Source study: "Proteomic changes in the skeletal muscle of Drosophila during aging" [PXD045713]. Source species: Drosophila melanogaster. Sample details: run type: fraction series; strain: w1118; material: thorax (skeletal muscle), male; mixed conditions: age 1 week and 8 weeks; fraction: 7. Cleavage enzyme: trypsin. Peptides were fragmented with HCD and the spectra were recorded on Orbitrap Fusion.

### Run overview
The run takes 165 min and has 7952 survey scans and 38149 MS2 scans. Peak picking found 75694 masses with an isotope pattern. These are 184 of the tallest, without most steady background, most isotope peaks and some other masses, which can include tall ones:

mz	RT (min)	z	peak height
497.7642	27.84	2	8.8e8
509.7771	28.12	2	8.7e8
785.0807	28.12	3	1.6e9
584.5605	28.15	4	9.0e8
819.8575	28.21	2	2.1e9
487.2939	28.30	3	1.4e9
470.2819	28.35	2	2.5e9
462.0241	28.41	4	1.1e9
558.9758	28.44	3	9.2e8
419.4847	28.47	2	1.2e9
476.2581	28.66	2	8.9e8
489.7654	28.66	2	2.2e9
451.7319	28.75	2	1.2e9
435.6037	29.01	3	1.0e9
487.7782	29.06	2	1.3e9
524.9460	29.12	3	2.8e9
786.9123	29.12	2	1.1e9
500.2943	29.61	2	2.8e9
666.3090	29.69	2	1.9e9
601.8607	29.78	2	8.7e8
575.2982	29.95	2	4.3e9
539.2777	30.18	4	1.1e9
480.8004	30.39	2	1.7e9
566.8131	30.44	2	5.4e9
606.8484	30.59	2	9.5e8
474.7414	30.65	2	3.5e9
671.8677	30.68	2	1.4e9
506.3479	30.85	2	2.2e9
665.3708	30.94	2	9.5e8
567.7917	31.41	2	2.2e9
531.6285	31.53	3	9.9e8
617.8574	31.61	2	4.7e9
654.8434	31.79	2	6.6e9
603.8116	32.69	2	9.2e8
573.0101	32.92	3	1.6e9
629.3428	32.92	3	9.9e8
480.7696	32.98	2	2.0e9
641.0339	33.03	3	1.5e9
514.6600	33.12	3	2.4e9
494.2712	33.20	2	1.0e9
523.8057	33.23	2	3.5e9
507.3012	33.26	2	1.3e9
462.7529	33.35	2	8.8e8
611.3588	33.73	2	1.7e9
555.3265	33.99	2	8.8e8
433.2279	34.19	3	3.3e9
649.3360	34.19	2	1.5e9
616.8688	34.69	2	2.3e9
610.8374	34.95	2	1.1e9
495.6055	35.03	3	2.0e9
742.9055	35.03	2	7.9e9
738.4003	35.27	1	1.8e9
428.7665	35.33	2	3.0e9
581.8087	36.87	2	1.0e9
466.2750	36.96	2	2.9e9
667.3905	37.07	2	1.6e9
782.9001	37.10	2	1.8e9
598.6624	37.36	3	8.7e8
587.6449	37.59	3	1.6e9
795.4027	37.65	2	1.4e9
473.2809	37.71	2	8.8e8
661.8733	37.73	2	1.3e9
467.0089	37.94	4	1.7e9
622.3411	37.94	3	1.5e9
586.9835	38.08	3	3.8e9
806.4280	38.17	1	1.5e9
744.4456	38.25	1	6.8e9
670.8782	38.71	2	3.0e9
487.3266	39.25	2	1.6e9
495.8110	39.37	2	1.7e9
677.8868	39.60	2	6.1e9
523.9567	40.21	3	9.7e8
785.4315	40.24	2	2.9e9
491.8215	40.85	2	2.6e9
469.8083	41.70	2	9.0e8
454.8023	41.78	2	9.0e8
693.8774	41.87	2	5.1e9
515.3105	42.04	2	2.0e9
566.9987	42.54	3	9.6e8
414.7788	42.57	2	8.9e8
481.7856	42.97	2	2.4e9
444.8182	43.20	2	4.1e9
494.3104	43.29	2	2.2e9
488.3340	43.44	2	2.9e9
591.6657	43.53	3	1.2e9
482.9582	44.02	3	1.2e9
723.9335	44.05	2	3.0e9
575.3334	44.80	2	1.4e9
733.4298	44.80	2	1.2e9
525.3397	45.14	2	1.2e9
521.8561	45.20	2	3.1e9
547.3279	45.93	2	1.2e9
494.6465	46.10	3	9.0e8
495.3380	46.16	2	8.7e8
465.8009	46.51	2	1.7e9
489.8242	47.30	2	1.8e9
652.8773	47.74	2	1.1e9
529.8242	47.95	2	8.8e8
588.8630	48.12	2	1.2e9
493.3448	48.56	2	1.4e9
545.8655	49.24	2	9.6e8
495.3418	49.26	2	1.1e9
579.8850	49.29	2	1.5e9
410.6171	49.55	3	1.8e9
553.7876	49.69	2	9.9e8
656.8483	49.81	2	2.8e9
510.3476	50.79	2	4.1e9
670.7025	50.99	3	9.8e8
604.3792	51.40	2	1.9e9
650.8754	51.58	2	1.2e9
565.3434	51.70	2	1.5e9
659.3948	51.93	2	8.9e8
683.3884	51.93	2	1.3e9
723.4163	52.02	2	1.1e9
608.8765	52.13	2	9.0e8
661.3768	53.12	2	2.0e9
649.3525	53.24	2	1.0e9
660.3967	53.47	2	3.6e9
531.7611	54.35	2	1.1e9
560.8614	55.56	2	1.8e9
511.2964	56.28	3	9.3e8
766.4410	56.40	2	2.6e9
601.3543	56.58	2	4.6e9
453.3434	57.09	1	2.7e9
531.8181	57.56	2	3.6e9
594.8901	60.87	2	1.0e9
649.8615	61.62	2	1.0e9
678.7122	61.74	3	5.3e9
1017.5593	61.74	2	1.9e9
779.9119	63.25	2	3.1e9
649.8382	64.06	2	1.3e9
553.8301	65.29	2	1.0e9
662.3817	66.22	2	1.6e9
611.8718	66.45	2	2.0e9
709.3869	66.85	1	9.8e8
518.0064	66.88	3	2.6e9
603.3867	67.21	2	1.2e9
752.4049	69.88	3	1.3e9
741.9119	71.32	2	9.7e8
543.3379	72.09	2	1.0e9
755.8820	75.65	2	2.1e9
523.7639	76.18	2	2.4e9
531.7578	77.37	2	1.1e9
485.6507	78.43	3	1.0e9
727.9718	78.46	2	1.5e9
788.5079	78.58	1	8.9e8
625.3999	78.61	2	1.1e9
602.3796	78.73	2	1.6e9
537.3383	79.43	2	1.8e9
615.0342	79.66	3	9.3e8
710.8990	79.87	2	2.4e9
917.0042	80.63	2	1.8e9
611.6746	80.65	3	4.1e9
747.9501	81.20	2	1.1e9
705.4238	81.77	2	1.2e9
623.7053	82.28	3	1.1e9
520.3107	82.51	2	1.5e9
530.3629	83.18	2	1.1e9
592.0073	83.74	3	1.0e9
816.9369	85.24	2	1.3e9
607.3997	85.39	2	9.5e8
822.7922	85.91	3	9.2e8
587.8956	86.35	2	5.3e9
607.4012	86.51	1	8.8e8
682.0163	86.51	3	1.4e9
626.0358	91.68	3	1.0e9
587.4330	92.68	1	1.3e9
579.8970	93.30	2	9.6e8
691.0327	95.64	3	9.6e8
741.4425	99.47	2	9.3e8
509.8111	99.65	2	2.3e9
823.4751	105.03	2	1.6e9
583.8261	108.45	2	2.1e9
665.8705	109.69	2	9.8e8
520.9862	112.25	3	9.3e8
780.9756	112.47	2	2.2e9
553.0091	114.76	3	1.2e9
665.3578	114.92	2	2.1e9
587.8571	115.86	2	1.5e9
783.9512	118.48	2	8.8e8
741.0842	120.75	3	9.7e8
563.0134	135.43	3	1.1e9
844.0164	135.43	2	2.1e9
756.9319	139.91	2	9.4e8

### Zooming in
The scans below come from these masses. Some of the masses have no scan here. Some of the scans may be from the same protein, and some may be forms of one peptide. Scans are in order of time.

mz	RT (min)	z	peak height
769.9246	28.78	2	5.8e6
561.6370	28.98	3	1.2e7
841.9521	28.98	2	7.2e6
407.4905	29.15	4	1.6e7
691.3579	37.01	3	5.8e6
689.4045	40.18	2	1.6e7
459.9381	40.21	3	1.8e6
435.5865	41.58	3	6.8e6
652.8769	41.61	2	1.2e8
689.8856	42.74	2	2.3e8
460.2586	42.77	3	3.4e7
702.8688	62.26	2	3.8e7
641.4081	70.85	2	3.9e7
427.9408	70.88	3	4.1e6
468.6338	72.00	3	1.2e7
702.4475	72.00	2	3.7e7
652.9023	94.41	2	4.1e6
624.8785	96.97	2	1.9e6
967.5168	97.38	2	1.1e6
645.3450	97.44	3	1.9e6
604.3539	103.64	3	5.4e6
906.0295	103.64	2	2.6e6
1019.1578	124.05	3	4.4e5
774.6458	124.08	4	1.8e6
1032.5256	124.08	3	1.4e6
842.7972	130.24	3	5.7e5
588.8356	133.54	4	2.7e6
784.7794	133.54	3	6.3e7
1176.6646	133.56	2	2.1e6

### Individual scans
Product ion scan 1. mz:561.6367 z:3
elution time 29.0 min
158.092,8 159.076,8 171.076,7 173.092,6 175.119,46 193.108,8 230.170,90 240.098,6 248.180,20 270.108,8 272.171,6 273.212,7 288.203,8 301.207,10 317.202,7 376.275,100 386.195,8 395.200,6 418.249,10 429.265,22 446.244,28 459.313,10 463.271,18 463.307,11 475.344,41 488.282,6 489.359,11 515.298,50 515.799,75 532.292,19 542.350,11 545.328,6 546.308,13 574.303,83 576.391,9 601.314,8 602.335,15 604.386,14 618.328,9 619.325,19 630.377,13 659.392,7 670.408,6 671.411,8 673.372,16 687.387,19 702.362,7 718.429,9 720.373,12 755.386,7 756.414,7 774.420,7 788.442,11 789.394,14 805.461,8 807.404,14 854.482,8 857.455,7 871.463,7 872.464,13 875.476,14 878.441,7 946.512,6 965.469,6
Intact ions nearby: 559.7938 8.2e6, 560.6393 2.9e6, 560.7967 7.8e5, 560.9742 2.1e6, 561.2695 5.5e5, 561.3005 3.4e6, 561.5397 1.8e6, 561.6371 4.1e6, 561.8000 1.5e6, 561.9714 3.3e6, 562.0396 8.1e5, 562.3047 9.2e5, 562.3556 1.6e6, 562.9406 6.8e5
Matched peaks: 376.28 -> y1, 230.17 -> whole tag, 475.34 -> y2, 619.33 -> b4, 532.29 -> b3, 604.39 -> y3, 807.40 -> b6, 789.39 -> b6-H2O, 720.37 -> b5, 788.44 -> y5-NH3, 418.25 -> b2, 718.43 -> y4, 601.31 -> b4-H2O, 805.46 -> y5, 702.36 -> b5-H2O, 878.44 -> b7, 965.47 -> b8, 946.51 -> y7-NH3
Putative peptide: (tmt)-TSNSTSASNEVK(tmt) (confidence 0.99)

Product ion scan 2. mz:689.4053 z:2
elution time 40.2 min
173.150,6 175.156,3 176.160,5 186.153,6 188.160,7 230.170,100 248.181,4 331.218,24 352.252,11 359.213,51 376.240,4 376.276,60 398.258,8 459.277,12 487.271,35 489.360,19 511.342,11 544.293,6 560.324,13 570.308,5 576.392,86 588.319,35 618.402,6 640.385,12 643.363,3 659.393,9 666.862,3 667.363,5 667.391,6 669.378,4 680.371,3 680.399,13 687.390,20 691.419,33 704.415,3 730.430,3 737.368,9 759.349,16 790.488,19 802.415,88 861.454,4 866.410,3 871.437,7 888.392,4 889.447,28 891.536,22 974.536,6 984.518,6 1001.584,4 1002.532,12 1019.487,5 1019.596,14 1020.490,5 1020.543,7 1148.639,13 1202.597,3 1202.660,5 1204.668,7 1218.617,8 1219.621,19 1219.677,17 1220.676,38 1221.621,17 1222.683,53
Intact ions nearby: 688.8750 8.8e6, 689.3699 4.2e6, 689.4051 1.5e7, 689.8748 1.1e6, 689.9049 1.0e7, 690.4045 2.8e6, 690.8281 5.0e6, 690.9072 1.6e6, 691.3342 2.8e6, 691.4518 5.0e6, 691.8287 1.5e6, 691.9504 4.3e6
Matched peaks: 230.17 -> whole tag, 802.42 -> b5, 576.39 -> y3, 376.28 -> y1, 359.21 -> b1, 588.32 -> b3, 487.27 -> b2, 691.42 -> y4, 889.45 -> b6, 331.22 -> a1, 891.54 -> y6, 687.39 -> b4, 790.49 -> y5, 489.36 -> y2, 1019.60 -> y7, 680.40 -> precursor-H2O 2+, 560.32 -> a3, 459.28 -> a2, 1002.53 -> b7, 659.39 -> a4, 871.44 -> b6-H2O, 984.52 -> b7-H2O, 974.54 -> a7, 570.31 -> b3-H2O, 669.38 -> b4-H2O, 1001.58 -> y7-H2O, 861.45 -> a6
Putative peptide: (tmt)-EQTVDSLK(tmt) (confidence 0.99)

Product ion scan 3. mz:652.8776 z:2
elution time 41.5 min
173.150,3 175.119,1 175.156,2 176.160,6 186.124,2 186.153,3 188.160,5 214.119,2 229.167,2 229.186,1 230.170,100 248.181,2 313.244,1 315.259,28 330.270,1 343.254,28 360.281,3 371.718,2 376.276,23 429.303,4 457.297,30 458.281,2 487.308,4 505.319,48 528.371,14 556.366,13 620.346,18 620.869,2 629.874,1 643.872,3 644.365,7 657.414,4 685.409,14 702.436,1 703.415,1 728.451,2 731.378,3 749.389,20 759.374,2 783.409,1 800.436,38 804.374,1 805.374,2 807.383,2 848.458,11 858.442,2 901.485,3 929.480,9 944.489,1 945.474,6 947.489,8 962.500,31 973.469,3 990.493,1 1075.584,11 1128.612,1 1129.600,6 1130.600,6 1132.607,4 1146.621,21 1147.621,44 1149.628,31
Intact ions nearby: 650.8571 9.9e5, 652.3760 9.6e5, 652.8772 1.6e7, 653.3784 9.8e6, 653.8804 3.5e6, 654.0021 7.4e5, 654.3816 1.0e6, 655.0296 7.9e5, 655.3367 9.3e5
Matched peaks: 230.17 -> whole tag, 505.32 -> y2, 800.44 -> b5, 962.50 -> y6, 457.30 -> b2, 343.25 -> b1, 315.26 -> a1, 376.28 -> y1, 749.39 -> y4, 620.35 -> y3, 685.41 -> b4, 528.37 -> a3, 556.37 -> b3, 848.46 -> y5, 929.48 -> b6, 644.37 -> precursor-NH3 2+, 945.47 -> y6-NH3, 429.30 -> a2, 487.31 -> y2-H2O, 657.41 -> a4, 643.87 -> precursor-H2O 2+, 901.49 -> a6, 731.38 -> y4-H2O, 186.12 -> int. NV-CO, 214.12 -> int. NV, 783.41 -> b5-NH3, 944.49 -> y6-H2O
Putative peptide: (tmt)-INVEDEK(tmt) (confidence 0.99)

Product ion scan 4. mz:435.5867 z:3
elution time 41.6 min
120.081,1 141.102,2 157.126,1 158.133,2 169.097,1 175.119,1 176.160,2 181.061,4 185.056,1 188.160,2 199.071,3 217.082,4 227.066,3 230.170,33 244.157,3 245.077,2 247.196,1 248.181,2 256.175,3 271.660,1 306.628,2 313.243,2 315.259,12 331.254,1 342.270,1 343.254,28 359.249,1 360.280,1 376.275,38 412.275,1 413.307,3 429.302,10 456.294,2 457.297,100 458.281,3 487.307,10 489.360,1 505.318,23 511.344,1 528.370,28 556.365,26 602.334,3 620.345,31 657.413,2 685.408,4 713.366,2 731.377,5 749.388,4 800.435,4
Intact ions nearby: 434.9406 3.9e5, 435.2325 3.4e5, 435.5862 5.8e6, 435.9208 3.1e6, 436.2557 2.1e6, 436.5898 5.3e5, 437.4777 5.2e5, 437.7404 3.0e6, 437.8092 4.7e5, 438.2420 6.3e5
Same neutral mass as scan 3, in a different charge state and at about the same time. Shared peaks include that scan's b2, b3, b4, b5, y1, y2, y3 and y4.
Matched peaks: 457.30 -> b2, 376.28 -> y1, 230.17 -> whole tag, 620.35 -> y3, 343.25 -> b1, 528.37 -> a3, 556.37 -> b3, 505.32 -> y2, 315.26 -> a1, 429.30 -> a2, 487.31 -> y2-H2O, 731.38 -> y4-H2O, 685.41 -> b4, 217.08 -> int. ED-CO, 749.39 -> y4, 800.44 -> b5, 602.33 -> y3-H2O, 227.07 -> int. ED-H2O, 244.16 -> y2-H2O 2+, 657.41 -> a4, 245.08 -> int. ED, 359.25 -> y1-NH3
Putative peptide: (tmt)-INVEDEK(tmt) (confidence 0.99)

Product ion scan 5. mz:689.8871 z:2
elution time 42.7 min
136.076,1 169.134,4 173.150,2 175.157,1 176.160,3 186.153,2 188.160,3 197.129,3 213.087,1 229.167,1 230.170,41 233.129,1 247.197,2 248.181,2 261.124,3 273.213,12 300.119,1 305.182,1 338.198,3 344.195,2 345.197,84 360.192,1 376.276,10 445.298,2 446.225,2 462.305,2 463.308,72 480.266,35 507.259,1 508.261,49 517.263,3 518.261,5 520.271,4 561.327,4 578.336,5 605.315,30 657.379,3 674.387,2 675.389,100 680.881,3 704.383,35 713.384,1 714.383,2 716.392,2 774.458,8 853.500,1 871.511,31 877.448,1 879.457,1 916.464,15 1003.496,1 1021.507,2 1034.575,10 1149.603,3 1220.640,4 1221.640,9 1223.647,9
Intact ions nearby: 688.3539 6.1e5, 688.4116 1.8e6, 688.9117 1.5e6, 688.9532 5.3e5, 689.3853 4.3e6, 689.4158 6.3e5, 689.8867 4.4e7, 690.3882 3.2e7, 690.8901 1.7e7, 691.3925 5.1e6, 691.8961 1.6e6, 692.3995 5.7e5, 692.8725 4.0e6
Matched peaks: 675.39 -> y4, 345.20 -> b1, 463.31 -> y2, 508.26 -> b2, 230.17 -> whole tag, 480.27 -> a2, 704.38 -> b4, 871.51 -> y6, 605.32 -> b3, 916.46 -> b6, 1034.58 -> y7, 376.28 -> y1, 774.46 -> y5, 578.34 -> y3, 169.13 -> int. PV-CO, 338.20 -> y4 2+, 680.88 -> precursor-H2O 2+, 657.38 -> y4-H2O, 197.13 -> int. PV, 261.12 -> int. YP, 445.30 -> y2-H2O, 233.13 -> int. YP-CO, 300.12 -> int. PDS, 1003.50 -> b7, 213.09 -> int. PD, 360.19 -> int. YPV, 136.08 -> immonium Y, 853.50 -> y6-H2O
Putative peptide: (tmt)-DYPVPDSK(tmt) (confidence 0.99)

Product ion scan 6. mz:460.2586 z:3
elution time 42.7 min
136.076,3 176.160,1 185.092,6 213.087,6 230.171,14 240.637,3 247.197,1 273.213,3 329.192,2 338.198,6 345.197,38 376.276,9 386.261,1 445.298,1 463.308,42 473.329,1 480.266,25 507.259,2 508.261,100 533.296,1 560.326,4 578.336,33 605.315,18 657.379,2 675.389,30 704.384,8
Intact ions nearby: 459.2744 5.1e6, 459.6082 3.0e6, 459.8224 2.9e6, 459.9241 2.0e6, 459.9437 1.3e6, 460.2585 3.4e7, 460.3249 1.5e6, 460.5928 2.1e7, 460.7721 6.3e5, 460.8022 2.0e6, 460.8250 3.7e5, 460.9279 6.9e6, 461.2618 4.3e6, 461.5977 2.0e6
Same neutral mass as scan 5, in a different charge state and at about the same time. The peaks in common include that scan's b2, b3, b4, y1, y2, y3, y4 and y4 2+.
Matched peaks: 508.26 -> b2, 463.31 -> y2, 345.20 -> b1, 578.34 -> y3, 675.39 -> y4, 480.27 -> a2, 605.32 -> b3, 230.17 -> whole tag, 376.28 -> y1, 704.38 -> b4, 338.20 -> y4 2+, 185.09 -> int. PD-CO, 213.09 -> int. PD, 560.33 -> y3-H2O, 136.08 -> immonium Y, 329.19 -> y4-H2O 2+, 657.38 -> y4-H2O, 445.30 -> y2-H2O
Putative peptide: (tmt)-DYPVPDSK(tmt) (confidence 0.99)

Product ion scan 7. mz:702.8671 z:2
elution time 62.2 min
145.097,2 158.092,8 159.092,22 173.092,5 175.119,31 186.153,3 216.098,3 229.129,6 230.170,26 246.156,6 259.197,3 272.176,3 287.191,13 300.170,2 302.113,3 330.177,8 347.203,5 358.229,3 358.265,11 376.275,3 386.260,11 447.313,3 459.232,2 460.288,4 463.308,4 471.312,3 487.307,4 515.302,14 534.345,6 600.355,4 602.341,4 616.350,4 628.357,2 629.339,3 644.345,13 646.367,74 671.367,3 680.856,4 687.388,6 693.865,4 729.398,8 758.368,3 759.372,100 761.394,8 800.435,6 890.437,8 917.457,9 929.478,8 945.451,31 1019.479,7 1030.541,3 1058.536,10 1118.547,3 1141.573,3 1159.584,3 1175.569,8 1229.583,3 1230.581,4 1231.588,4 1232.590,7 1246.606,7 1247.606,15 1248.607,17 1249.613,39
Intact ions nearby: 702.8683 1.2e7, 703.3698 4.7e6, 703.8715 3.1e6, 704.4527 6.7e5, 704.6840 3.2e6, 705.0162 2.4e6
Matched peaks: 759.37 -> b5, 646.37 -> y5, 945.45 -> b6, 175.12 -> y1, 230.17 -> whole tag, 159.09 -> immonium W, 515.30 -> b3, 644.35 -> b4, 287.19 -> b1, 358.27 -> a2, 386.26 -> b2, 1058.54 -> b7, 917.46 -> a6, 330.18 -> y3-NH3, 158.09 -> y1-NH3, 761.39 -> y6, 890.44 -> y7, 1019.48 -> y8, 246.16 -> y2, 229.13 -> y2-NH3, 173.09 -> int. TA, 347.20 -> y3, 616.35 -> a4, 487.31 -> a3, 693.87 -> precursor-H2O 2+, 460.29 -> y4, 259.20 -> a1, 1141.57 -> b8-H2O, 1118.55 -> y9, 629.34 -> y5-NH3, 1030.54 -> a7, 1159.58 -> b8, 272.18 -> int. WL-CO, 302.11 -> int. DW, 145.10 -> int. TA-CO, 628.36 -> y5-H2O, 300.17 -> int. WL
Putative peptide: (tmt)-GVEEDWLTAR (confidence 0.99)

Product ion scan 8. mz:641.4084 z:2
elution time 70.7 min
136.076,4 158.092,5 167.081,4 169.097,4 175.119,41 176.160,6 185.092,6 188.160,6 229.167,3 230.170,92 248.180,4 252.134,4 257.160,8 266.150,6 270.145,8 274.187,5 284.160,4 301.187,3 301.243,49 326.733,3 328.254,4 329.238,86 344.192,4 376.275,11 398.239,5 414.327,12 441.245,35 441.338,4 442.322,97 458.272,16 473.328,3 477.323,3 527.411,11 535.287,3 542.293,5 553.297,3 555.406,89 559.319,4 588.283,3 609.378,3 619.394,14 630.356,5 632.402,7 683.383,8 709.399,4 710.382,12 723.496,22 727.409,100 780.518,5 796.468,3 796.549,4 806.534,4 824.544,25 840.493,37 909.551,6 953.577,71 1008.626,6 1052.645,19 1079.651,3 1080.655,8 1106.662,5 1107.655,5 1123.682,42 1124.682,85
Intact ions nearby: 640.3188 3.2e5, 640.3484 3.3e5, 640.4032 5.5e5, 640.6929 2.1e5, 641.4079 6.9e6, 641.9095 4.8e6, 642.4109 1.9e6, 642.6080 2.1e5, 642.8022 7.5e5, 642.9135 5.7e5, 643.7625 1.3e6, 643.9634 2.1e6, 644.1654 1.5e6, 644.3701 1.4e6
Matched peaks: 727.41 -> y7, 442.32 -> b2, 230.17 -> whole tag, 555.41 -> b3, 329.24 -> b1, 953.58 -> y9, 301.24 -> a1, 175.12 -> y1, 840.49 -> y8, 441.25 -> y4-NH3, 824.54 -> b6, 723.50 -> b5, 458.27 -> y4, 710.38 -> y7-NH3, 414.33 -> a2, 527.41 -> a3, 257.16 -> y2-NH3, 270.15 -> int. PAT, 632.40 -> precursor-H2O 2+, 1008.63 -> b8, 185.09 -> int. PS, 266.15 -> int. PSV-H2O, 158.09 -> y1-NH3, 630.36 -> y6, 542.29 -> y5-NH3, 274.19 -> y2, 806.53 -> b6-H2O, 284.16 -> int. PSV, 559.32 -> y5, 796.55 -> a6, 169.10 -> int. PA, 344.19 -> y3-NH3, 709.40 -> y7-H2O, 252.13 -> int. PAT-H2O, 167.08 -> int. PS-H2O, 553.30 -> int. PATPSV
Putative peptide: (tmt)-VIIPATPSVR (confidence 0.99)

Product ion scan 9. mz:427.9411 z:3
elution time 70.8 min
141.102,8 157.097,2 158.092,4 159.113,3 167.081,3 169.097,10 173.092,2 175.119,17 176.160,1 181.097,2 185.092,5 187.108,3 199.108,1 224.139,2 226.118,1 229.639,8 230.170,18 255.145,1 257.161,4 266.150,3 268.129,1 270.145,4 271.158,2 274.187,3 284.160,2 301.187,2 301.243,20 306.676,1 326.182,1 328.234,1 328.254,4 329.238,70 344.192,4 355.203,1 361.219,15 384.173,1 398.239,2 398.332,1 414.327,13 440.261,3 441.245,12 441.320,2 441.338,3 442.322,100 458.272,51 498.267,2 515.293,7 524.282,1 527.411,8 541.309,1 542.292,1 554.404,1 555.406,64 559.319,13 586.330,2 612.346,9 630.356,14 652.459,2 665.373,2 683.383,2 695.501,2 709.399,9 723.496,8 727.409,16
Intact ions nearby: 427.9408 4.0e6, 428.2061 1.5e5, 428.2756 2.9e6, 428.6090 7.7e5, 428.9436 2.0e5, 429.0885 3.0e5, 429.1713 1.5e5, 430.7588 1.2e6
The same neutral mass as scan 8, at another charge and at about the same time. Shared peaks include scan 8's b3, b5, y1, y2, y4, y5, y6 and y7.
Matched peaks: 442.32 -> b2, 329.24 -> b1, 555.41 -> b3, 458.27 -> y4, 301.24 -> a1, 230.17 -> whole tag, 175.12 -> y1, 727.41 -> y7, 361.22 -> y3, 630.36 -> y6, 559.32 -> y5, 414.33 -> a2, 441.25 -> y4-NH3, 169.10 -> int. PA, 612.35 -> y6-H2O, 709.40 -> y7-H2O, 723.50 -> b5, 527.41 -> a3, 229.64 -> y4 2+, 141.10 -> int. PA-CO, 185.09 -> int. PS, 257.16 -> y2-NH3, 158.09 -> y1-NH3, 344.19 -> y3-NH3, 270.15 -> int. PAT, 266.15 -> int. PSV-H2O, 274.19 -> y2, 159.11 -> int. SV-CO, 440.26 -> y4-H2O, 187.11 -> int. SV, 167.08 -> int. PS-H2O, 695.50 -> a5, 284.16 -> int. PSV, 652.46 -> b4, 157.10 -> int. PS-CO, 271.16 -> y5-H2O 2+, 181.10 -> int. TP-H2O, 173.09 -> int. AT, 541.31 -> y5-H2O, 306.68 -> y6-H2O 2+, 542.29 -> y5-NH3, 199.11 -> int. TP, 355.20 -> y7-H2O 2+
Putative peptide: (tmt)-VIIPATPSVR (confidence 0.99)

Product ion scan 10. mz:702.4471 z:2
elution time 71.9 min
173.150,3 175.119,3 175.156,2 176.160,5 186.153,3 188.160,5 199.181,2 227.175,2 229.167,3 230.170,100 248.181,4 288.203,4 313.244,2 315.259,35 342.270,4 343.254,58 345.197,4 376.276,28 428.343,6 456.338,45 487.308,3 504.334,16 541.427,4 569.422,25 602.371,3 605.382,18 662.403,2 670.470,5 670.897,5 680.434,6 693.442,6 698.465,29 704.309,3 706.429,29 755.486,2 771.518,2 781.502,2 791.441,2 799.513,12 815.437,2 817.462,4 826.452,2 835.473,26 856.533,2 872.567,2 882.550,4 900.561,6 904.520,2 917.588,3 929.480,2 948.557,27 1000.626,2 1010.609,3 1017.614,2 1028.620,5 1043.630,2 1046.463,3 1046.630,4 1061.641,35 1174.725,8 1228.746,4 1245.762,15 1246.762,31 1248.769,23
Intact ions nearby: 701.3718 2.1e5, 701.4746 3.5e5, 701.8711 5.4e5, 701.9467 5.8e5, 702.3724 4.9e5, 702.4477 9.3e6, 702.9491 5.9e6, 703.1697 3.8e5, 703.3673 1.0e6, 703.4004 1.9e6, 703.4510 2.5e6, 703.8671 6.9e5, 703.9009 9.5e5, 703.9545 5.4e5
Matched peaks: 230.17 -> whole tag, 343.25 -> b1, 456.34 -> b2, 315.26 -> a1, 1061.64 -> y7, 706.43 -> y4, 698.47 -> b4, 376.28 -> y1, 948.56 -> y6, 835.47 -> y5, 569.42 -> b3, 605.38 -> y3, 504.33 -> y2, 799.51 -> b5, 900.56 -> b6, 693.44 -> precursor-H2O 2+, 428.34 -> a2, 670.47 -> a4, 1028.62 -> b7, 817.46 -> y5-H2O, 882.55 -> b6-H2O, 541.43 -> a3, 487.31 -> y2-NH3, 1010.61 -> b7-H2O, 771.52 -> a5, 781.50 -> b5-H2O, 227.18 -> int. LL, 1043.63 -> y7-H2O, 199.18 -> int. LL-CO, 1000.63 -> a7, 872.57 -> a6
Putative peptide: (tmt)-ILLETTQK(tmt) (confidence 0.99)

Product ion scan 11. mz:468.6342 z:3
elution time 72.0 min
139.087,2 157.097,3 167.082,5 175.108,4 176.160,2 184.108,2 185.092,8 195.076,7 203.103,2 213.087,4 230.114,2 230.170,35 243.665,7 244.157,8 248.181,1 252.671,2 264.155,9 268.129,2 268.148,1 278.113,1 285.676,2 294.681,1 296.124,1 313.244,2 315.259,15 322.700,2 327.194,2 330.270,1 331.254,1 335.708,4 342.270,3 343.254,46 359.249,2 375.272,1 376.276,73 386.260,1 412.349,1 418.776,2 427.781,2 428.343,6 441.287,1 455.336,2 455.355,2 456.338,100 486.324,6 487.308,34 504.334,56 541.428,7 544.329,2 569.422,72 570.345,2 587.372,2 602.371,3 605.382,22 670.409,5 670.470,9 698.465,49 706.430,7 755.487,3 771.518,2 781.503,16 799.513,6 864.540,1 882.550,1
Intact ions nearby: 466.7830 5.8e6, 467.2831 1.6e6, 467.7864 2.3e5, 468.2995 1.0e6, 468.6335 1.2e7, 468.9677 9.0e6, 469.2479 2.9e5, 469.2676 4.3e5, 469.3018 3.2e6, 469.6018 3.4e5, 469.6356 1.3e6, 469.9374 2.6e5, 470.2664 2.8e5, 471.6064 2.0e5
The same neutral mass as scan 10, at another charge and at about the same time. Shared peaks include scan 10's b2, b3, b4, b5, y1, y2, y3 and y4.
Matched peaks: 456.34 -> b2, 376.28 -> y1, 569.42 -> b3, 504.33 -> y2, 698.47 -> b4, 343.25 -> b1, 230.17 -> whole tag, 487.31 -> y2-NH3, 605.38 -> y3, 781.50 -> b5-H2O, 315.26 -> a1, 670.47 -> a4, 185.09 -> int. TT-H2O, 244.16 -> y2-NH3 2+, 706.43 -> y4, 541.43 -> a3, 428.34 -> a2, 799.51 -> b5, 486.32 -> y2-H2O, 175.11 -> int. TT-CO, 230.11 -> int. TQ, 771.52 -> a5, 587.37 -> y3-H2O, 203.10 -> int. TT, 252.67 -> y2 2+, 359.25 -> y1-NH3, 882.55 -> b6-H2O, 294.68 -> y3-NH3 2+
Putative peptide: (tmt)-ILLETTQK(tmt) (confidence 0.99)

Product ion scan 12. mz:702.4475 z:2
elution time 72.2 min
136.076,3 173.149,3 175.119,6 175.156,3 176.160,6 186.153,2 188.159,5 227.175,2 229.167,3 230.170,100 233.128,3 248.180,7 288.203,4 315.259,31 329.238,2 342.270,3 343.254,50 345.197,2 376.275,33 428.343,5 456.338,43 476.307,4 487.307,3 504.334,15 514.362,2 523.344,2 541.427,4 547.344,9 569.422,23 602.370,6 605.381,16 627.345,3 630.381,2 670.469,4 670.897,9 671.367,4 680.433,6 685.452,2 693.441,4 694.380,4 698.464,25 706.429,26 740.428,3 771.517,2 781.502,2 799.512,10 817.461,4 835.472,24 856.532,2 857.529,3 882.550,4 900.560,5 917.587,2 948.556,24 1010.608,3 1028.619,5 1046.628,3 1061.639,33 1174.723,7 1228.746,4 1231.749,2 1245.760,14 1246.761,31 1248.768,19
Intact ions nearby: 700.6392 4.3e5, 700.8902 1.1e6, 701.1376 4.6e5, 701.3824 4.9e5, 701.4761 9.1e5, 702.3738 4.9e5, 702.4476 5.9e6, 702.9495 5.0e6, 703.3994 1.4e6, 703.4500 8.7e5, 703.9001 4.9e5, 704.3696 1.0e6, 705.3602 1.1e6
The same neutral mass as scan 11, at another charge and at about the same time. Shared peaks include scan 11's b2, b3, b4, b5, y1, y2, y3 and y4.
Matched peaks: 230.17 -> whole tag, 343.25 -> b1, 456.34 -> b2, 1061.64 -> y7, 376.28 -> y1, 315.26 -> a1, 706.43 -> y4, 698.46 -> b4, 835.47 -> y5, 948.56 -> y6, 569.42 -> b3, 605.38 -> y3, 504.33 -> y2, 799.51 -> b5, 900.56 -> b6, 428.34 -> a2, 1028.62 -> b7, 693.44 -> precursor-H2O 2+, 817.46 -> y5-H2O, 670.47 -> a4, 882.55 -> b6-H2O, 541.43 -> a3, 487.31 -> y2-NH3, 1010.61 -> b7-H2O, 781.50 -> b5-H2O, 227.18 -> int. LL, 771.52 -> a5
Putative peptide: (tmt)-ILLETTQK(tmt) (confidence 0.99)

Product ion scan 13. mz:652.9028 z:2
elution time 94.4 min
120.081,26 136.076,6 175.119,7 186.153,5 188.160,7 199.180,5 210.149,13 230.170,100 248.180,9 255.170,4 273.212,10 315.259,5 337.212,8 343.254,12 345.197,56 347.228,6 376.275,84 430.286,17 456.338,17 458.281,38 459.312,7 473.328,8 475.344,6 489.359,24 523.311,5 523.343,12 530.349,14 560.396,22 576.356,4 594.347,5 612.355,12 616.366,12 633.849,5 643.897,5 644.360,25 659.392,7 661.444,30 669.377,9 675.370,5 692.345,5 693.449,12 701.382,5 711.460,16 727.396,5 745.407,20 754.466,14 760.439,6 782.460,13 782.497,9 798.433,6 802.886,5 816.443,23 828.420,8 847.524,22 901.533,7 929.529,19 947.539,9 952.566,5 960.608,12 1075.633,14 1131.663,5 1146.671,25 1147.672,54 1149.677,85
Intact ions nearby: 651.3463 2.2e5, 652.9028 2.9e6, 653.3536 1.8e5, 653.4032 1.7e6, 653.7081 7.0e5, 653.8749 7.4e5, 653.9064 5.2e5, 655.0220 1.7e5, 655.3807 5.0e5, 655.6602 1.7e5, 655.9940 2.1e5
Matched peaks: 230.17 -> whole tag, 376.28 -> y1, 345.20 -> b1, 458.28 -> b2, 661.44 -> y4, 644.36 -> b3, 489.36 -> y2, 816.44 -> b5, 847.52 -> y5, 560.40 -> y3, 745.41 -> b4, 929.53 -> b6, 430.29 -> a2, 616.37 -> a3, 960.61 -> y6, 901.53 -> a6, 798.43 -> b5-H2O, 643.90 -> precursor-H2O 2+, 727.40 -> b4-H2O
Putative peptide: (tmt)-DLWTALK(tmt) (confidence 0.99)

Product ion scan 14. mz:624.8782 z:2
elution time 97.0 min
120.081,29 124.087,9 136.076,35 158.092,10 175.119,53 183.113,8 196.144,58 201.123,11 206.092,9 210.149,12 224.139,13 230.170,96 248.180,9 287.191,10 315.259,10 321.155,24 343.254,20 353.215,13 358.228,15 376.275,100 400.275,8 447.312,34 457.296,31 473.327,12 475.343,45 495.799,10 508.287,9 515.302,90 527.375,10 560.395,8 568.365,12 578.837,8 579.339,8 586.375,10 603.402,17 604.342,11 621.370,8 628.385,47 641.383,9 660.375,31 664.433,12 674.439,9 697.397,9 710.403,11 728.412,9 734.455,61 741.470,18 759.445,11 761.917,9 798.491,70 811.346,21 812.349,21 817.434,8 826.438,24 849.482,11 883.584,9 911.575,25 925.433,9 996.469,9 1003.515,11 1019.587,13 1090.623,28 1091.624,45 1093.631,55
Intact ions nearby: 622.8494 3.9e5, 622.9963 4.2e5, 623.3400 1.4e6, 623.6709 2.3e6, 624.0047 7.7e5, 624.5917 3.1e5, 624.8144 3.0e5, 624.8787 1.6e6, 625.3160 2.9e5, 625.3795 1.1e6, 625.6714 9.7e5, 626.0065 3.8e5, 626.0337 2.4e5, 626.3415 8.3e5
Matched peaks: 230.17 -> whole tag, 515.30 -> b3, 798.49 -> b6, 734.46 -> y6, 175.12 -> y1, 628.39 -> b4, 136.08 -> immonium Y, 911.58 -> b7, 321.16 -> y2-NH3, 741.47 -> b5, 849.48 -> y7, 604.34 -> y5-NH3, 287.19 -> b1, 158.09 -> y1-NH3, 508.29 -> y4, 883.58 -> a7, 621.37 -> y5, 400.28 -> b2
Putative peptide: (tmt)-GLDIIGLYR (confidence 0.99)

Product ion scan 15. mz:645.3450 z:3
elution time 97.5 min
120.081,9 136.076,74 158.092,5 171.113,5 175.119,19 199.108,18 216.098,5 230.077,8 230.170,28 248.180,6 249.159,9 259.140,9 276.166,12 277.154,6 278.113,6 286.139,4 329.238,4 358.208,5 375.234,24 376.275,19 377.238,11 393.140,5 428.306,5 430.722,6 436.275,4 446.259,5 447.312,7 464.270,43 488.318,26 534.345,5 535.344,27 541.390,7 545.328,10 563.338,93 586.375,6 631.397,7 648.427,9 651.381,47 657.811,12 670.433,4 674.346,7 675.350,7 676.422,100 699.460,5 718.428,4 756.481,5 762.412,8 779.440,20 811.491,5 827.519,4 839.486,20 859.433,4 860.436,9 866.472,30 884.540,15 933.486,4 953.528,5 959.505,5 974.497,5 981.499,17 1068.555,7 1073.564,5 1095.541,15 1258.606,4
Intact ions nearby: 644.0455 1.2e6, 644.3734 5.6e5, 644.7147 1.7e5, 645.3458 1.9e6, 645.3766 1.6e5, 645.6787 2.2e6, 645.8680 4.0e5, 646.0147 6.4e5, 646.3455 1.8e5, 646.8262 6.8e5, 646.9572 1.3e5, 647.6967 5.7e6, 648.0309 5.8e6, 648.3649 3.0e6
Matched peaks: 676.42 -> b4, 563.34 -> b3, 136.08 -> immonium Y, 651.38 -> y5, 464.27 -> b2, 866.47 -> y7, 230.17 -> whole tag, 535.34 -> a3, 488.32 -> y4, 375.23 -> y3, 839.49 -> b5, 779.44 -> y6, 175.12 -> y1, 981.50 -> y8, 1095.54 -> y9, 276.17 -> y2, 377.24 -> b1, 545.33 -> b3-H2O, 120.08 -> immonium F, 259.14 -> y2-NH3, 249.16 -> int. LY-CO, 648.43 -> a4, 230.08 -> int. ND, 762.41 -> y6-NH3, 1068.56 -> b7, 278.11 -> int. YN, 277.15 -> int. LY, 953.53 -> b6, 393.14 -> int. YND, 216.10 -> int. SQ, 811.49 -> a5, 158.09 -> y1-NH3, 446.26 -> b2-H2O, 358.21 -> y3-NH3, 1258.61 -> y10, 436.28 -> a2
Putative peptide: (tmt)-FSVLYNDSQYIVTR (confidence 0.99)

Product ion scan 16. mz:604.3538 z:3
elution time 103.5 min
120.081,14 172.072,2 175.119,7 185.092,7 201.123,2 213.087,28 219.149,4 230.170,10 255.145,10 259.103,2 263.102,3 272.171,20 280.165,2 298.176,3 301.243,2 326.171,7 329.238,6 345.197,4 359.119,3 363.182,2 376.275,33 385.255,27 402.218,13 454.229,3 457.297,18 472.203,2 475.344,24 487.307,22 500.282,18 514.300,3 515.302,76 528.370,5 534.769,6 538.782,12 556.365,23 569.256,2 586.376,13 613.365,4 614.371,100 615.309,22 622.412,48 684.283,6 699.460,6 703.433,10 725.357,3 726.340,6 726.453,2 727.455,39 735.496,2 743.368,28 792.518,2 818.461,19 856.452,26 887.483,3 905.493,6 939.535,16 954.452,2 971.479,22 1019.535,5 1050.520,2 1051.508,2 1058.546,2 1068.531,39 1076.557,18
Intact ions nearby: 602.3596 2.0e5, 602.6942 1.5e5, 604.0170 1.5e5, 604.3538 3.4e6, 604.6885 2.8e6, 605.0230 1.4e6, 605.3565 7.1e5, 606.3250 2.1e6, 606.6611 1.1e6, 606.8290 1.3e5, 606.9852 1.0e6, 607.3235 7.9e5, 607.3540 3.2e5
Matched peaks: 622.41 -> y3, 376.28 -> y1, 475.34 -> y2, 556.37 -> b3, 818.46 -> b5, 1076.56 -> b8, 457.30 -> b2, 120.08 -> immonium F, 230.17 -> whole tag, 703.43 -> b4, 329.24 -> b1, 905.49 -> b6, 1019.54 -> b7, 528.37 -> a3, 887.48 -> b6-H2O, 1058.55 -> b8-H2O, 735.50 -> y4, 259.10 -> int. SNG, 792.52 -> y5, 301.24 -> a1
Putative peptide: (tmt)-VQVFDSNGIFVK(tmt) (confidence 0.99)

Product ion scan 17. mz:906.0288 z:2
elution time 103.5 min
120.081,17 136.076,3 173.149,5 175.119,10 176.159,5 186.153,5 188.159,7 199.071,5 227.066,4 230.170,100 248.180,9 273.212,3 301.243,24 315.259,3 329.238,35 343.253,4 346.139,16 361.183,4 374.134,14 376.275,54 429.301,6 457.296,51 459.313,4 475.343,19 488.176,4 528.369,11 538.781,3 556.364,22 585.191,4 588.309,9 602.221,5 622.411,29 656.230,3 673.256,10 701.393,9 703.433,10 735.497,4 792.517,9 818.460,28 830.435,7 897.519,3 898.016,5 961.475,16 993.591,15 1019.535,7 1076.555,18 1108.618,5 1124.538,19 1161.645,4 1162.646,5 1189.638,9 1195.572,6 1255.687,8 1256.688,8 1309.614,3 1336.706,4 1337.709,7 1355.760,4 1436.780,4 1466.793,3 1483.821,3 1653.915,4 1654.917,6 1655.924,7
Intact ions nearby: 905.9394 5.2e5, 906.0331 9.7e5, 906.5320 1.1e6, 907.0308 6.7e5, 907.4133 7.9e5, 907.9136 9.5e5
The same neutral mass as scan 16, at another charge and at about the same time. Shared peaks include scan 16's b5, b7, b8, y1, y2, y3, y4 and y5.
Matched peaks: 230.17 -> whole tag, 376.28 -> y1, 457.30 -> b2, 329.24 -> b1, 622.41 -> y3, 818.46 -> b5, 301.24 -> a1, 556.36 -> b3, 475.34 -> y2, 1076.56 -> b8, 120.08 -> immonium F, 993.59 -> y7, 528.37 -> a3, 703.43 -> b4, 792.52 -> y5, 1189.64 -> b9, 1256.69 -> y9 isotope, 1255.69 -> y9, 1019.54 -> b7, 429.30 -> a2, 1162.65 -> a9 isotope, 898.02 -> precursor-NH3 2+ isotope, 1108.62 -> y8, 1336.71 -> b10, 1161.65 -> a9, 735.50 -> y4, 897.52 -> precursor-NH3 2+
Putative peptide: (tmt)-VQVFDSNGIFVK(tmt) (confidence 0.99)

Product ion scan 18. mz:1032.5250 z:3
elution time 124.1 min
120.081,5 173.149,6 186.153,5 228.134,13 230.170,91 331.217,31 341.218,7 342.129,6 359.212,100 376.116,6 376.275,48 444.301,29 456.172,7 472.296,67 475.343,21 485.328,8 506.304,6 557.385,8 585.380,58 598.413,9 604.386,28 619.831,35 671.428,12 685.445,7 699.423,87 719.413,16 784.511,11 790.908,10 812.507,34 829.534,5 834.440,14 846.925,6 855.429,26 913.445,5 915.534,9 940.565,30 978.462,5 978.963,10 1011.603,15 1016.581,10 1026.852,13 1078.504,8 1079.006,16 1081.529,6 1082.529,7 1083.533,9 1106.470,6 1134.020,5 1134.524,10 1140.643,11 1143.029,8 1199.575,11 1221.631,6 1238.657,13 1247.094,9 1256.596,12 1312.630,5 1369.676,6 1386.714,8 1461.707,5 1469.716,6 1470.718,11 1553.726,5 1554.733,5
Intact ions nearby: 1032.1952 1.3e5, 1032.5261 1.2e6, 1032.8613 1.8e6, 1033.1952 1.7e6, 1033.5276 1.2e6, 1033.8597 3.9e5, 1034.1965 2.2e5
Matched peaks: 359.21 -> b1, 230.17 -> whole tag, 699.42 -> b4, 472.30 -> b2, 585.38 -> b3, 376.28 -> y1, 619.83 -> y8 2+, 812.51 -> b5, 331.22 -> a1, 940.57 -> b6, 444.30 -> a2, 604.39 -> y3, 855.43 -> y12 2+, 475.34 -> y2, 1079.01 -> y16 2+ isotope, 719.41 -> y4, 1011.60 -> b7, 834.44 -> y5, 1238.66 -> y8, 1026.85 -> precursor-NH3 3+, 228.13 -> int. LN, 671.43 -> a4, 784.51 -> a5, 1140.64 -> b8, 978.96 -> y14 2+ isotope, 1134.52 -> y17-NH3 2+ isotope, 790.91 -> y11 2+, 1247.09 -> y19-H2O 2+, 557.39 -> a3, 1386.71 -> b10, 1078.50 -> y16 2+, 341.22 -> int. ILN, 1221.63 -> y8-NH3, 1369.68 -> b10-NH3, 376.12 -> int. EMD, 978.46 -> y14 2+, 120.08 -> immonium F, 1312.63 -> y20 2+, 1134.02 -> y17-NH3 2+
Putative peptide: (tmt)-EILNLQAEMDEVQDTFRDDEVK(tmt) (confidence 0.99)

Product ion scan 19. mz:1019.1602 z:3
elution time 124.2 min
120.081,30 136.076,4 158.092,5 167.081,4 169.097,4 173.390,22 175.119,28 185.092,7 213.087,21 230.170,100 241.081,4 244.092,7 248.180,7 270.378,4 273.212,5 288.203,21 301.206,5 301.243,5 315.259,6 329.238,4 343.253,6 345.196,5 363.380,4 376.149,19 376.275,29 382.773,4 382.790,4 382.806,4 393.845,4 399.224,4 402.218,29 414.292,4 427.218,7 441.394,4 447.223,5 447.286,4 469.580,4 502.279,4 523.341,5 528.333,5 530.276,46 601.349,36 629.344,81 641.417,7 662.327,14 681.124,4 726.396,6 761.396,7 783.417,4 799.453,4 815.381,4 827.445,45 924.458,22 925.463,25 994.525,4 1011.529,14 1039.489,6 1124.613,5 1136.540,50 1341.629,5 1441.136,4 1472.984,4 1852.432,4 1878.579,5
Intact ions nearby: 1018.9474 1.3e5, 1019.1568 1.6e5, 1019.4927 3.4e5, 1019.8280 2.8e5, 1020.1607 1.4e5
Matched peaks: 230.17 -> whole tag, 629.34 -> b4, 1136.54 -> y9, 530.28 -> b3, 827.45 -> b6, 601.35 -> a4, 120.08 -> immonium F, 402.22 -> b2, 175.12 -> y1, 924.46 -> y7, 213.09 -> int. PD, 288.20 -> y2, 376.15 -> int. PDY, 1011.53 -> b8, 662.33 -> y5, 427.22 -> int. PSIE, 761.40 -> y6, 185.09 -> int. PS, 244.09 -> int. DQ, 1039.49 -> y8, 726.40 -> b5, 1124.61 -> b9, 158.09 -> y1-NH3, 399.22 -> int. TPSI, 167.08 -> int. PS-H2O, 136.08 -> immonium Y, 799.45 -> a6, 502.28 -> a3
Putative peptide: (tmt)-GDQVPTPSIEFEEGGFPDYVMNEIR (confidence 0.99)

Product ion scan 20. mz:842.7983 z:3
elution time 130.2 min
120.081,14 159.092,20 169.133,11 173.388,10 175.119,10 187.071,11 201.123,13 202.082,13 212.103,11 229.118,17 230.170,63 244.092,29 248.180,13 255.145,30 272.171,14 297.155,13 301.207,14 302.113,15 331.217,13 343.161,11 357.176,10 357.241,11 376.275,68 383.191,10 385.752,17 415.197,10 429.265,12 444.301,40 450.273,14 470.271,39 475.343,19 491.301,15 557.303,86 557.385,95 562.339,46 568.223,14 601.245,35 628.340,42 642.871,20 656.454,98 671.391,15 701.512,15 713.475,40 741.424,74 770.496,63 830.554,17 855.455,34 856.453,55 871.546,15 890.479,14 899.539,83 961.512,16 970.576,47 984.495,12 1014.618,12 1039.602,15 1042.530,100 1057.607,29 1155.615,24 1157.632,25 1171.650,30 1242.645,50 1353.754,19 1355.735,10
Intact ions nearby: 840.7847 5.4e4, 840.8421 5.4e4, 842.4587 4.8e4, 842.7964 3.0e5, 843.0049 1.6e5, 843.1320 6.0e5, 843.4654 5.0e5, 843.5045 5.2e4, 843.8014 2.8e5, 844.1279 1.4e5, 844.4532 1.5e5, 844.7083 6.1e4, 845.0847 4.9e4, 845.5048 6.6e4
Matched peaks: 1042.53 -> y9, 656.45 -> b4, 557.39 -> b3, 557.30 -> y5, 899.54 -> b7, 741.42 -> y7, 230.17 -> whole tag, 770.50 -> b6, 856.45 -> y8, 1242.65 -> y11, 970.58 -> b8, 628.34 -> y6, 713.48 -> b5, 444.30 -> b2, 470.27 -> y4, 1171.65 -> b10, 255.15 -> y2-NH3, 244.09 -> int. GGE, 1057.61 -> b9, 1155.62 -> y10, 159.09 -> immonium W, 1353.75 -> b12-H2O, 229.12 -> int. DL, 302.11 -> int. WD, 1039.60 -> b9-H2O, 871.55 -> a7, 272.17 -> y2, 331.22 -> b1, 201.12 -> int. LS, 202.08 -> int. SN, 343.16 -> int. VGGE, 187.07 -> int. GE, 357.18 -> int. ASPT, 175.12 -> y1, 415.20 -> int. IWD, 383.19 -> int. SPTP, 1355.74 -> y12
Putative peptide: (tmt)-TLIVGGEASNLSIWDLASPTPR (confidence 0.99)

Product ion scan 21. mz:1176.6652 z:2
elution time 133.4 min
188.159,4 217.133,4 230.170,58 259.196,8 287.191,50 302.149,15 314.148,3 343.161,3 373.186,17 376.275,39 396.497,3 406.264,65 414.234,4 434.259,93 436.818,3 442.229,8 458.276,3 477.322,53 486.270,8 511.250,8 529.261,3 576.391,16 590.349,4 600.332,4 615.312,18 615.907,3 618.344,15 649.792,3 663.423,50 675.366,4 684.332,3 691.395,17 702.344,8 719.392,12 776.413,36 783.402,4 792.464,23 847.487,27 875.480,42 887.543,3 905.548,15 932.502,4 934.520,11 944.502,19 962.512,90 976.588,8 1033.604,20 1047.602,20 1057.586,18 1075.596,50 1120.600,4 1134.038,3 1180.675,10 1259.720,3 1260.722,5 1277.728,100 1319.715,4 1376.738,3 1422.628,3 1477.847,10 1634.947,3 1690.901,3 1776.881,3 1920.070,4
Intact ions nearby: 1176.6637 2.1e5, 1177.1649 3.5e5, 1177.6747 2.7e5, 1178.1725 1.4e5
Matched peaks: 1277.73 -> y10, 434.26 -> b2, 962.51 -> b8, 406.26 -> a2, 230.17 -> whole tag, 477.32 -> y2, 663.42 -> y4, 287.19 -> b1, 1075.60 -> b9, 875.48 -> b7, 376.28 -> y1, 776.41 -> b6, 847.49 -> a7, 792.46 -> y5, 1047.60 -> a9, 1033.60 -> y8, 944.50 -> b8-H2O, 1057.59 -> b9-H2O, 615.31 -> int. PFGALE, 373.19 -> int. PFGA, 691.40 -> a5, 576.39 -> y3, 618.34 -> b4, 905.55 -> y6, 302.15 -> int. PFG, 719.39 -> b5, 934.52 -> a8, 1180.68 -> y9, 1477.85 -> y12, 976.59 -> y7, 486.27 -> int. PFGAL, 259.20 -> a1, 442.23 -> int. PSTGV, 1260.72 -> y10-H2O isotope, 590.35 -> a4, 1319.72 -> b11, 600.33 -> b4-H2O, 343.16 -> int. PSTG, 1259.72 -> y10-H2O, 1376.74 -> b12, 529.26 -> int. PSTGVS, 887.54 -> y6-H2O
Putative peptide: (tmt)-GFPSTGVSIPFGALESVTK(tmt) (confidence 0.99)

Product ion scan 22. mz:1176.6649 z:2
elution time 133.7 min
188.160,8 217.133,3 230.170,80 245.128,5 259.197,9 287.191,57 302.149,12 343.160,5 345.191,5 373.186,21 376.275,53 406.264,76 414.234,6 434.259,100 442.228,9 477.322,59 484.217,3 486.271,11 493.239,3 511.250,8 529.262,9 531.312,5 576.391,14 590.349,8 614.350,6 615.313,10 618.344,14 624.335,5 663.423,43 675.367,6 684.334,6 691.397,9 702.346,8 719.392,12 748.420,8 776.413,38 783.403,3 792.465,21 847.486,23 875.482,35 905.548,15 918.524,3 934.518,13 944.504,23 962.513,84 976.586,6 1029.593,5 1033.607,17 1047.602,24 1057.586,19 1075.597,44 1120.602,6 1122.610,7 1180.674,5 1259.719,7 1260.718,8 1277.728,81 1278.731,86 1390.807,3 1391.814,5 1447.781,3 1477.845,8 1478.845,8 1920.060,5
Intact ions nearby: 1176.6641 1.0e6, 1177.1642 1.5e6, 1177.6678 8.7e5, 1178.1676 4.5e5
The same precursor as scan 21 and at about the same time. Recurring here: scan 21's y4, y5, y6, y7, y8, y9, y10 and y12.
Matched peaks: 434.26 -> b2, 1278.73 -> y10 isotope, 962.51 -> b8, 1277.73 -> y10, 230.17 -> whole tag, 406.26 -> a2, 477.32 -> y2, 287.19 -> b1, 376.28 -> y1, 1075.60 -> b9, 663.42 -> y4, 776.41 -> b6, 875.48 -> b7, 1047.60 -> a9, 847.49 -> a7, 944.50 -> b8-H2O, 373.19 -> int. PFGA, 792.47 -> y5, 1057.59 -> b9-H2O, 1033.61 -> y8, 905.55 -> y6, 576.39 -> y3, 618.34 -> b4, 934.52 -> a8, 302.15 -> int. PFG, 719.39 -> b5, 486.27 -> int. PFGAL, 615.31 -> int. PFGALE, 691.40 -> a5, 259.20 -> a1, 442.23 -> int. PSTGV, 529.26 -> int. PSTGVS, 1260.72 -> y10-H2O isotope, 1478.85 -> y12 isotope, 748.42 -> a6, 590.35 -> a4, 1477.85 -> y12, 1259.72 -> y10-H2O, 976.59 -> y7, 1180.67 -> y9, 531.31 -> b3, 343.16 -> int. PSTG, 245.13 -> int. FP, 217.13 -> int. FP-CO, 1390.81 -> y11, 1447.78 -> b13
Putative peptide: (tmt)-GFPSTGVSIPFGALESVTK(tmt) (confidence 0.99)

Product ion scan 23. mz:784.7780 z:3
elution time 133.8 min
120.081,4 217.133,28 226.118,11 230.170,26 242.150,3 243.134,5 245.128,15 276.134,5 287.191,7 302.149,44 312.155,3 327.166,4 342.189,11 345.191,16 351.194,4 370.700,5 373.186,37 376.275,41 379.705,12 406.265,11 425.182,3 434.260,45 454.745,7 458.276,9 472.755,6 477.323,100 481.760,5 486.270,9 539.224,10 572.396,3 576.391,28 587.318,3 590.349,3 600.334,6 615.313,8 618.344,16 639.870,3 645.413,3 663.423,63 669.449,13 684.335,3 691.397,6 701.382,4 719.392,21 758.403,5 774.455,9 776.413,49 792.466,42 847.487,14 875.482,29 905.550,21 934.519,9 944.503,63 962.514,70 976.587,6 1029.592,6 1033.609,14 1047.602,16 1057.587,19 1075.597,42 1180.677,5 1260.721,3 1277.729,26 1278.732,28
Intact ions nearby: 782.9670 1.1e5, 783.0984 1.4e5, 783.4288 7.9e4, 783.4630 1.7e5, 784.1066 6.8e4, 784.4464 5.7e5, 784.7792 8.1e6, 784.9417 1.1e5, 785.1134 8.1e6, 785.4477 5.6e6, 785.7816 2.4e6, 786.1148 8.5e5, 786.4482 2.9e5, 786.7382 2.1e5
The same neutral mass as scan 22, at another charge and at about the same time. Shared peaks include scan 22's y3, y4, y5, y6, y7, y8, y9 and y10.
Matched peaks: 477.32 -> y2, 962.51 -> b8, 944.50 -> b8-H2O, 663.42 -> y4, 776.41 -> b6, 434.26 -> b2, 302.15 -> int. PFG, 792.47 -> y5, 1075.60 -> b9, 376.28 -> y1, 373.19 -> int. PFGA, 875.48 -> b7, 576.39 -> y3, 1278.73 -> y10 isotope, 217.13 -> int. FP-CO, 230.17 -> whole tag, 1277.73 -> y10, 719.39 -> b5, 905.55 -> y6, 1057.59 -> b9-H2O, 1047.60 -> a9, 618.34 -> b4, 245.13 -> int. FP, 847.49 -> a7, 1033.61 -> y8, 406.27 -> a2, 486.27 -> int. PFGAL, 774.46 -> y5-H2O, 934.52 -> a8, 615.31 -> int. PFGALE, 287.19 -> b1, 976.59 -> y7, 600.33 -> b4-H2O, 691.40 -> a5, 758.40 -> b6-H2O, 243.13 -> int. LE, 276.13 -> int. FGA, 1180.68 -> y9, 701.38 -> b5-H2O, 120.08 -> immonium F, 645.41 -> y4-H2O, 590.35 -> a4, 242.15 -> int. GAL
Putative peptide: (tmt)-GFPSTGVSIPFGALESVTK(tmt) (confidence 0.99)

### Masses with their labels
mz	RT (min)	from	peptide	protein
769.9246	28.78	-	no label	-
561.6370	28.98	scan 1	(tmt)-TSNSTSASNEVK(tmt)	Uncharacterized protein, isoform D (M9PCE3)
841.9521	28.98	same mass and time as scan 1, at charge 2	(tmt)-TSNSTSASNEVK(tmt)	Uncharacterized protein, isoform D (M9PCE3)
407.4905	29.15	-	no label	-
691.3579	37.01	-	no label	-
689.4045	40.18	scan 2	(tmt)-EQTVDSLK(tmt)	Uncharacterized protein, isoform D (M9PCE3)
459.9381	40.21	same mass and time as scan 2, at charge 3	(tmt)-EQTVDSLK(tmt)	Uncharacterized protein, isoform D (M9PCE3)
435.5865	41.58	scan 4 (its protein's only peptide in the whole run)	(tmt)-INVEDEK(tmt)	Spn77Ba (rests on one peptide)
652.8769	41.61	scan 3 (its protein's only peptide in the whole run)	(tmt)-INVEDEK(tmt)	Spn77Ba (rests on one peptide)
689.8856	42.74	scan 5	(tmt)-DYPVPDSK(tmt)	Cyp6d5
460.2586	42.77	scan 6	(tmt)-DYPVPDSK(tmt)	Cyp6d5
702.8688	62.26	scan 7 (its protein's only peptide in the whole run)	(tmt)-GVEEDWLTAR	LD12305p (Q9VGA3) (rests on one peptide)
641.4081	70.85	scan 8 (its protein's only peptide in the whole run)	(tmt)-VIIPATPSVR	Dbct (rests on one peptide)
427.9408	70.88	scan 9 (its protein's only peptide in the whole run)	(tmt)-VIIPATPSVR	Dbct (rests on one peptide)
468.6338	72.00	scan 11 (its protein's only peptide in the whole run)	(tmt)-ILLETTQK(tmt)	IP05665p (Q4QPY1) (rests on one peptide)
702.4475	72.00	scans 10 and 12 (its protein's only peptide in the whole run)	(tmt)-ILLETTQK(tmt)	IP05665p (Q4QPY1) (rests on one peptide)
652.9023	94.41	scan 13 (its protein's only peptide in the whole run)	(tmt)-DLWTALK(tmt)	NADPH-dependent diflavin oxidoreductase 1 (D0IQG3) (rests on one peptide)
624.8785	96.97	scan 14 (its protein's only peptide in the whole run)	(tmt)-GLDIIGLYR	RhoGAP100F (rests on one peptide)
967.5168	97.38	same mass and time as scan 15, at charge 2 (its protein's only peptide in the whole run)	(tmt)-FSVLYNDSQYIVTR	woc (rests on one peptide)
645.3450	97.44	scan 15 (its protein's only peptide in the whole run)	(tmt)-FSVLYNDSQYIVTR	woc (rests on one peptide)
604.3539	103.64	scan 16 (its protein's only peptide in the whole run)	(tmt)-VQVFDSNGIFVK(tmt)	Thin, isoform C (B7YZK8) (rests on one peptide)
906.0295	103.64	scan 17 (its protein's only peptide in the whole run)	(tmt)-VQVFDSNGIFVK(tmt)	Thin, isoform C (B7YZK8) (rests on one peptide)
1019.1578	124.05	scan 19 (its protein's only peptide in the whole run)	(tmt)-GDQVPTPSIEFEEGGFPDYVMNEIR	DmRH5 (rests on one peptide)
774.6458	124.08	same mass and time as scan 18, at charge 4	(tmt)-EILNLQAEMDEVQDTFRDDEVK(tmt)	Uncharacterized protein, isoform D (M9PCE3)
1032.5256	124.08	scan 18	(tmt)-EILNLQAEMDEVQDTFRDDEVK(tmt)	Uncharacterized protein, isoform D (M9PCE3)
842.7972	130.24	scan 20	(tmt)-TLIVGGEASNLSIWDLASPTPR	gro
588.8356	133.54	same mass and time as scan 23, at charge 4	(tmt)-GFPSTGVSIPFGALESVTK(tmt)	Cyp6d5
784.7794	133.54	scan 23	(tmt)-GFPSTGVSIPFGALESVTK(tmt)	Cyp6d5
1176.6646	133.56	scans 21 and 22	(tmt)-GFPSTGVSIPFGALESVTK(tmt)	Cyp6d5

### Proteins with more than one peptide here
- Scans 1, 2 and 18: 3 peptides of Uncharacterized protein, isoform D (Dmel\CG18304, M9PCE3). These scans cover residues 282-293, 465-486 and 853-860 of its 1901 residues.
- Scans 5, 6, 21, 22 and 23: 2 peptides of Probable cytochrome P450 6d5 (Cyp6d5, Q9VFP1). These scans cover residues 29-47 and 390-397 of its 508 residues.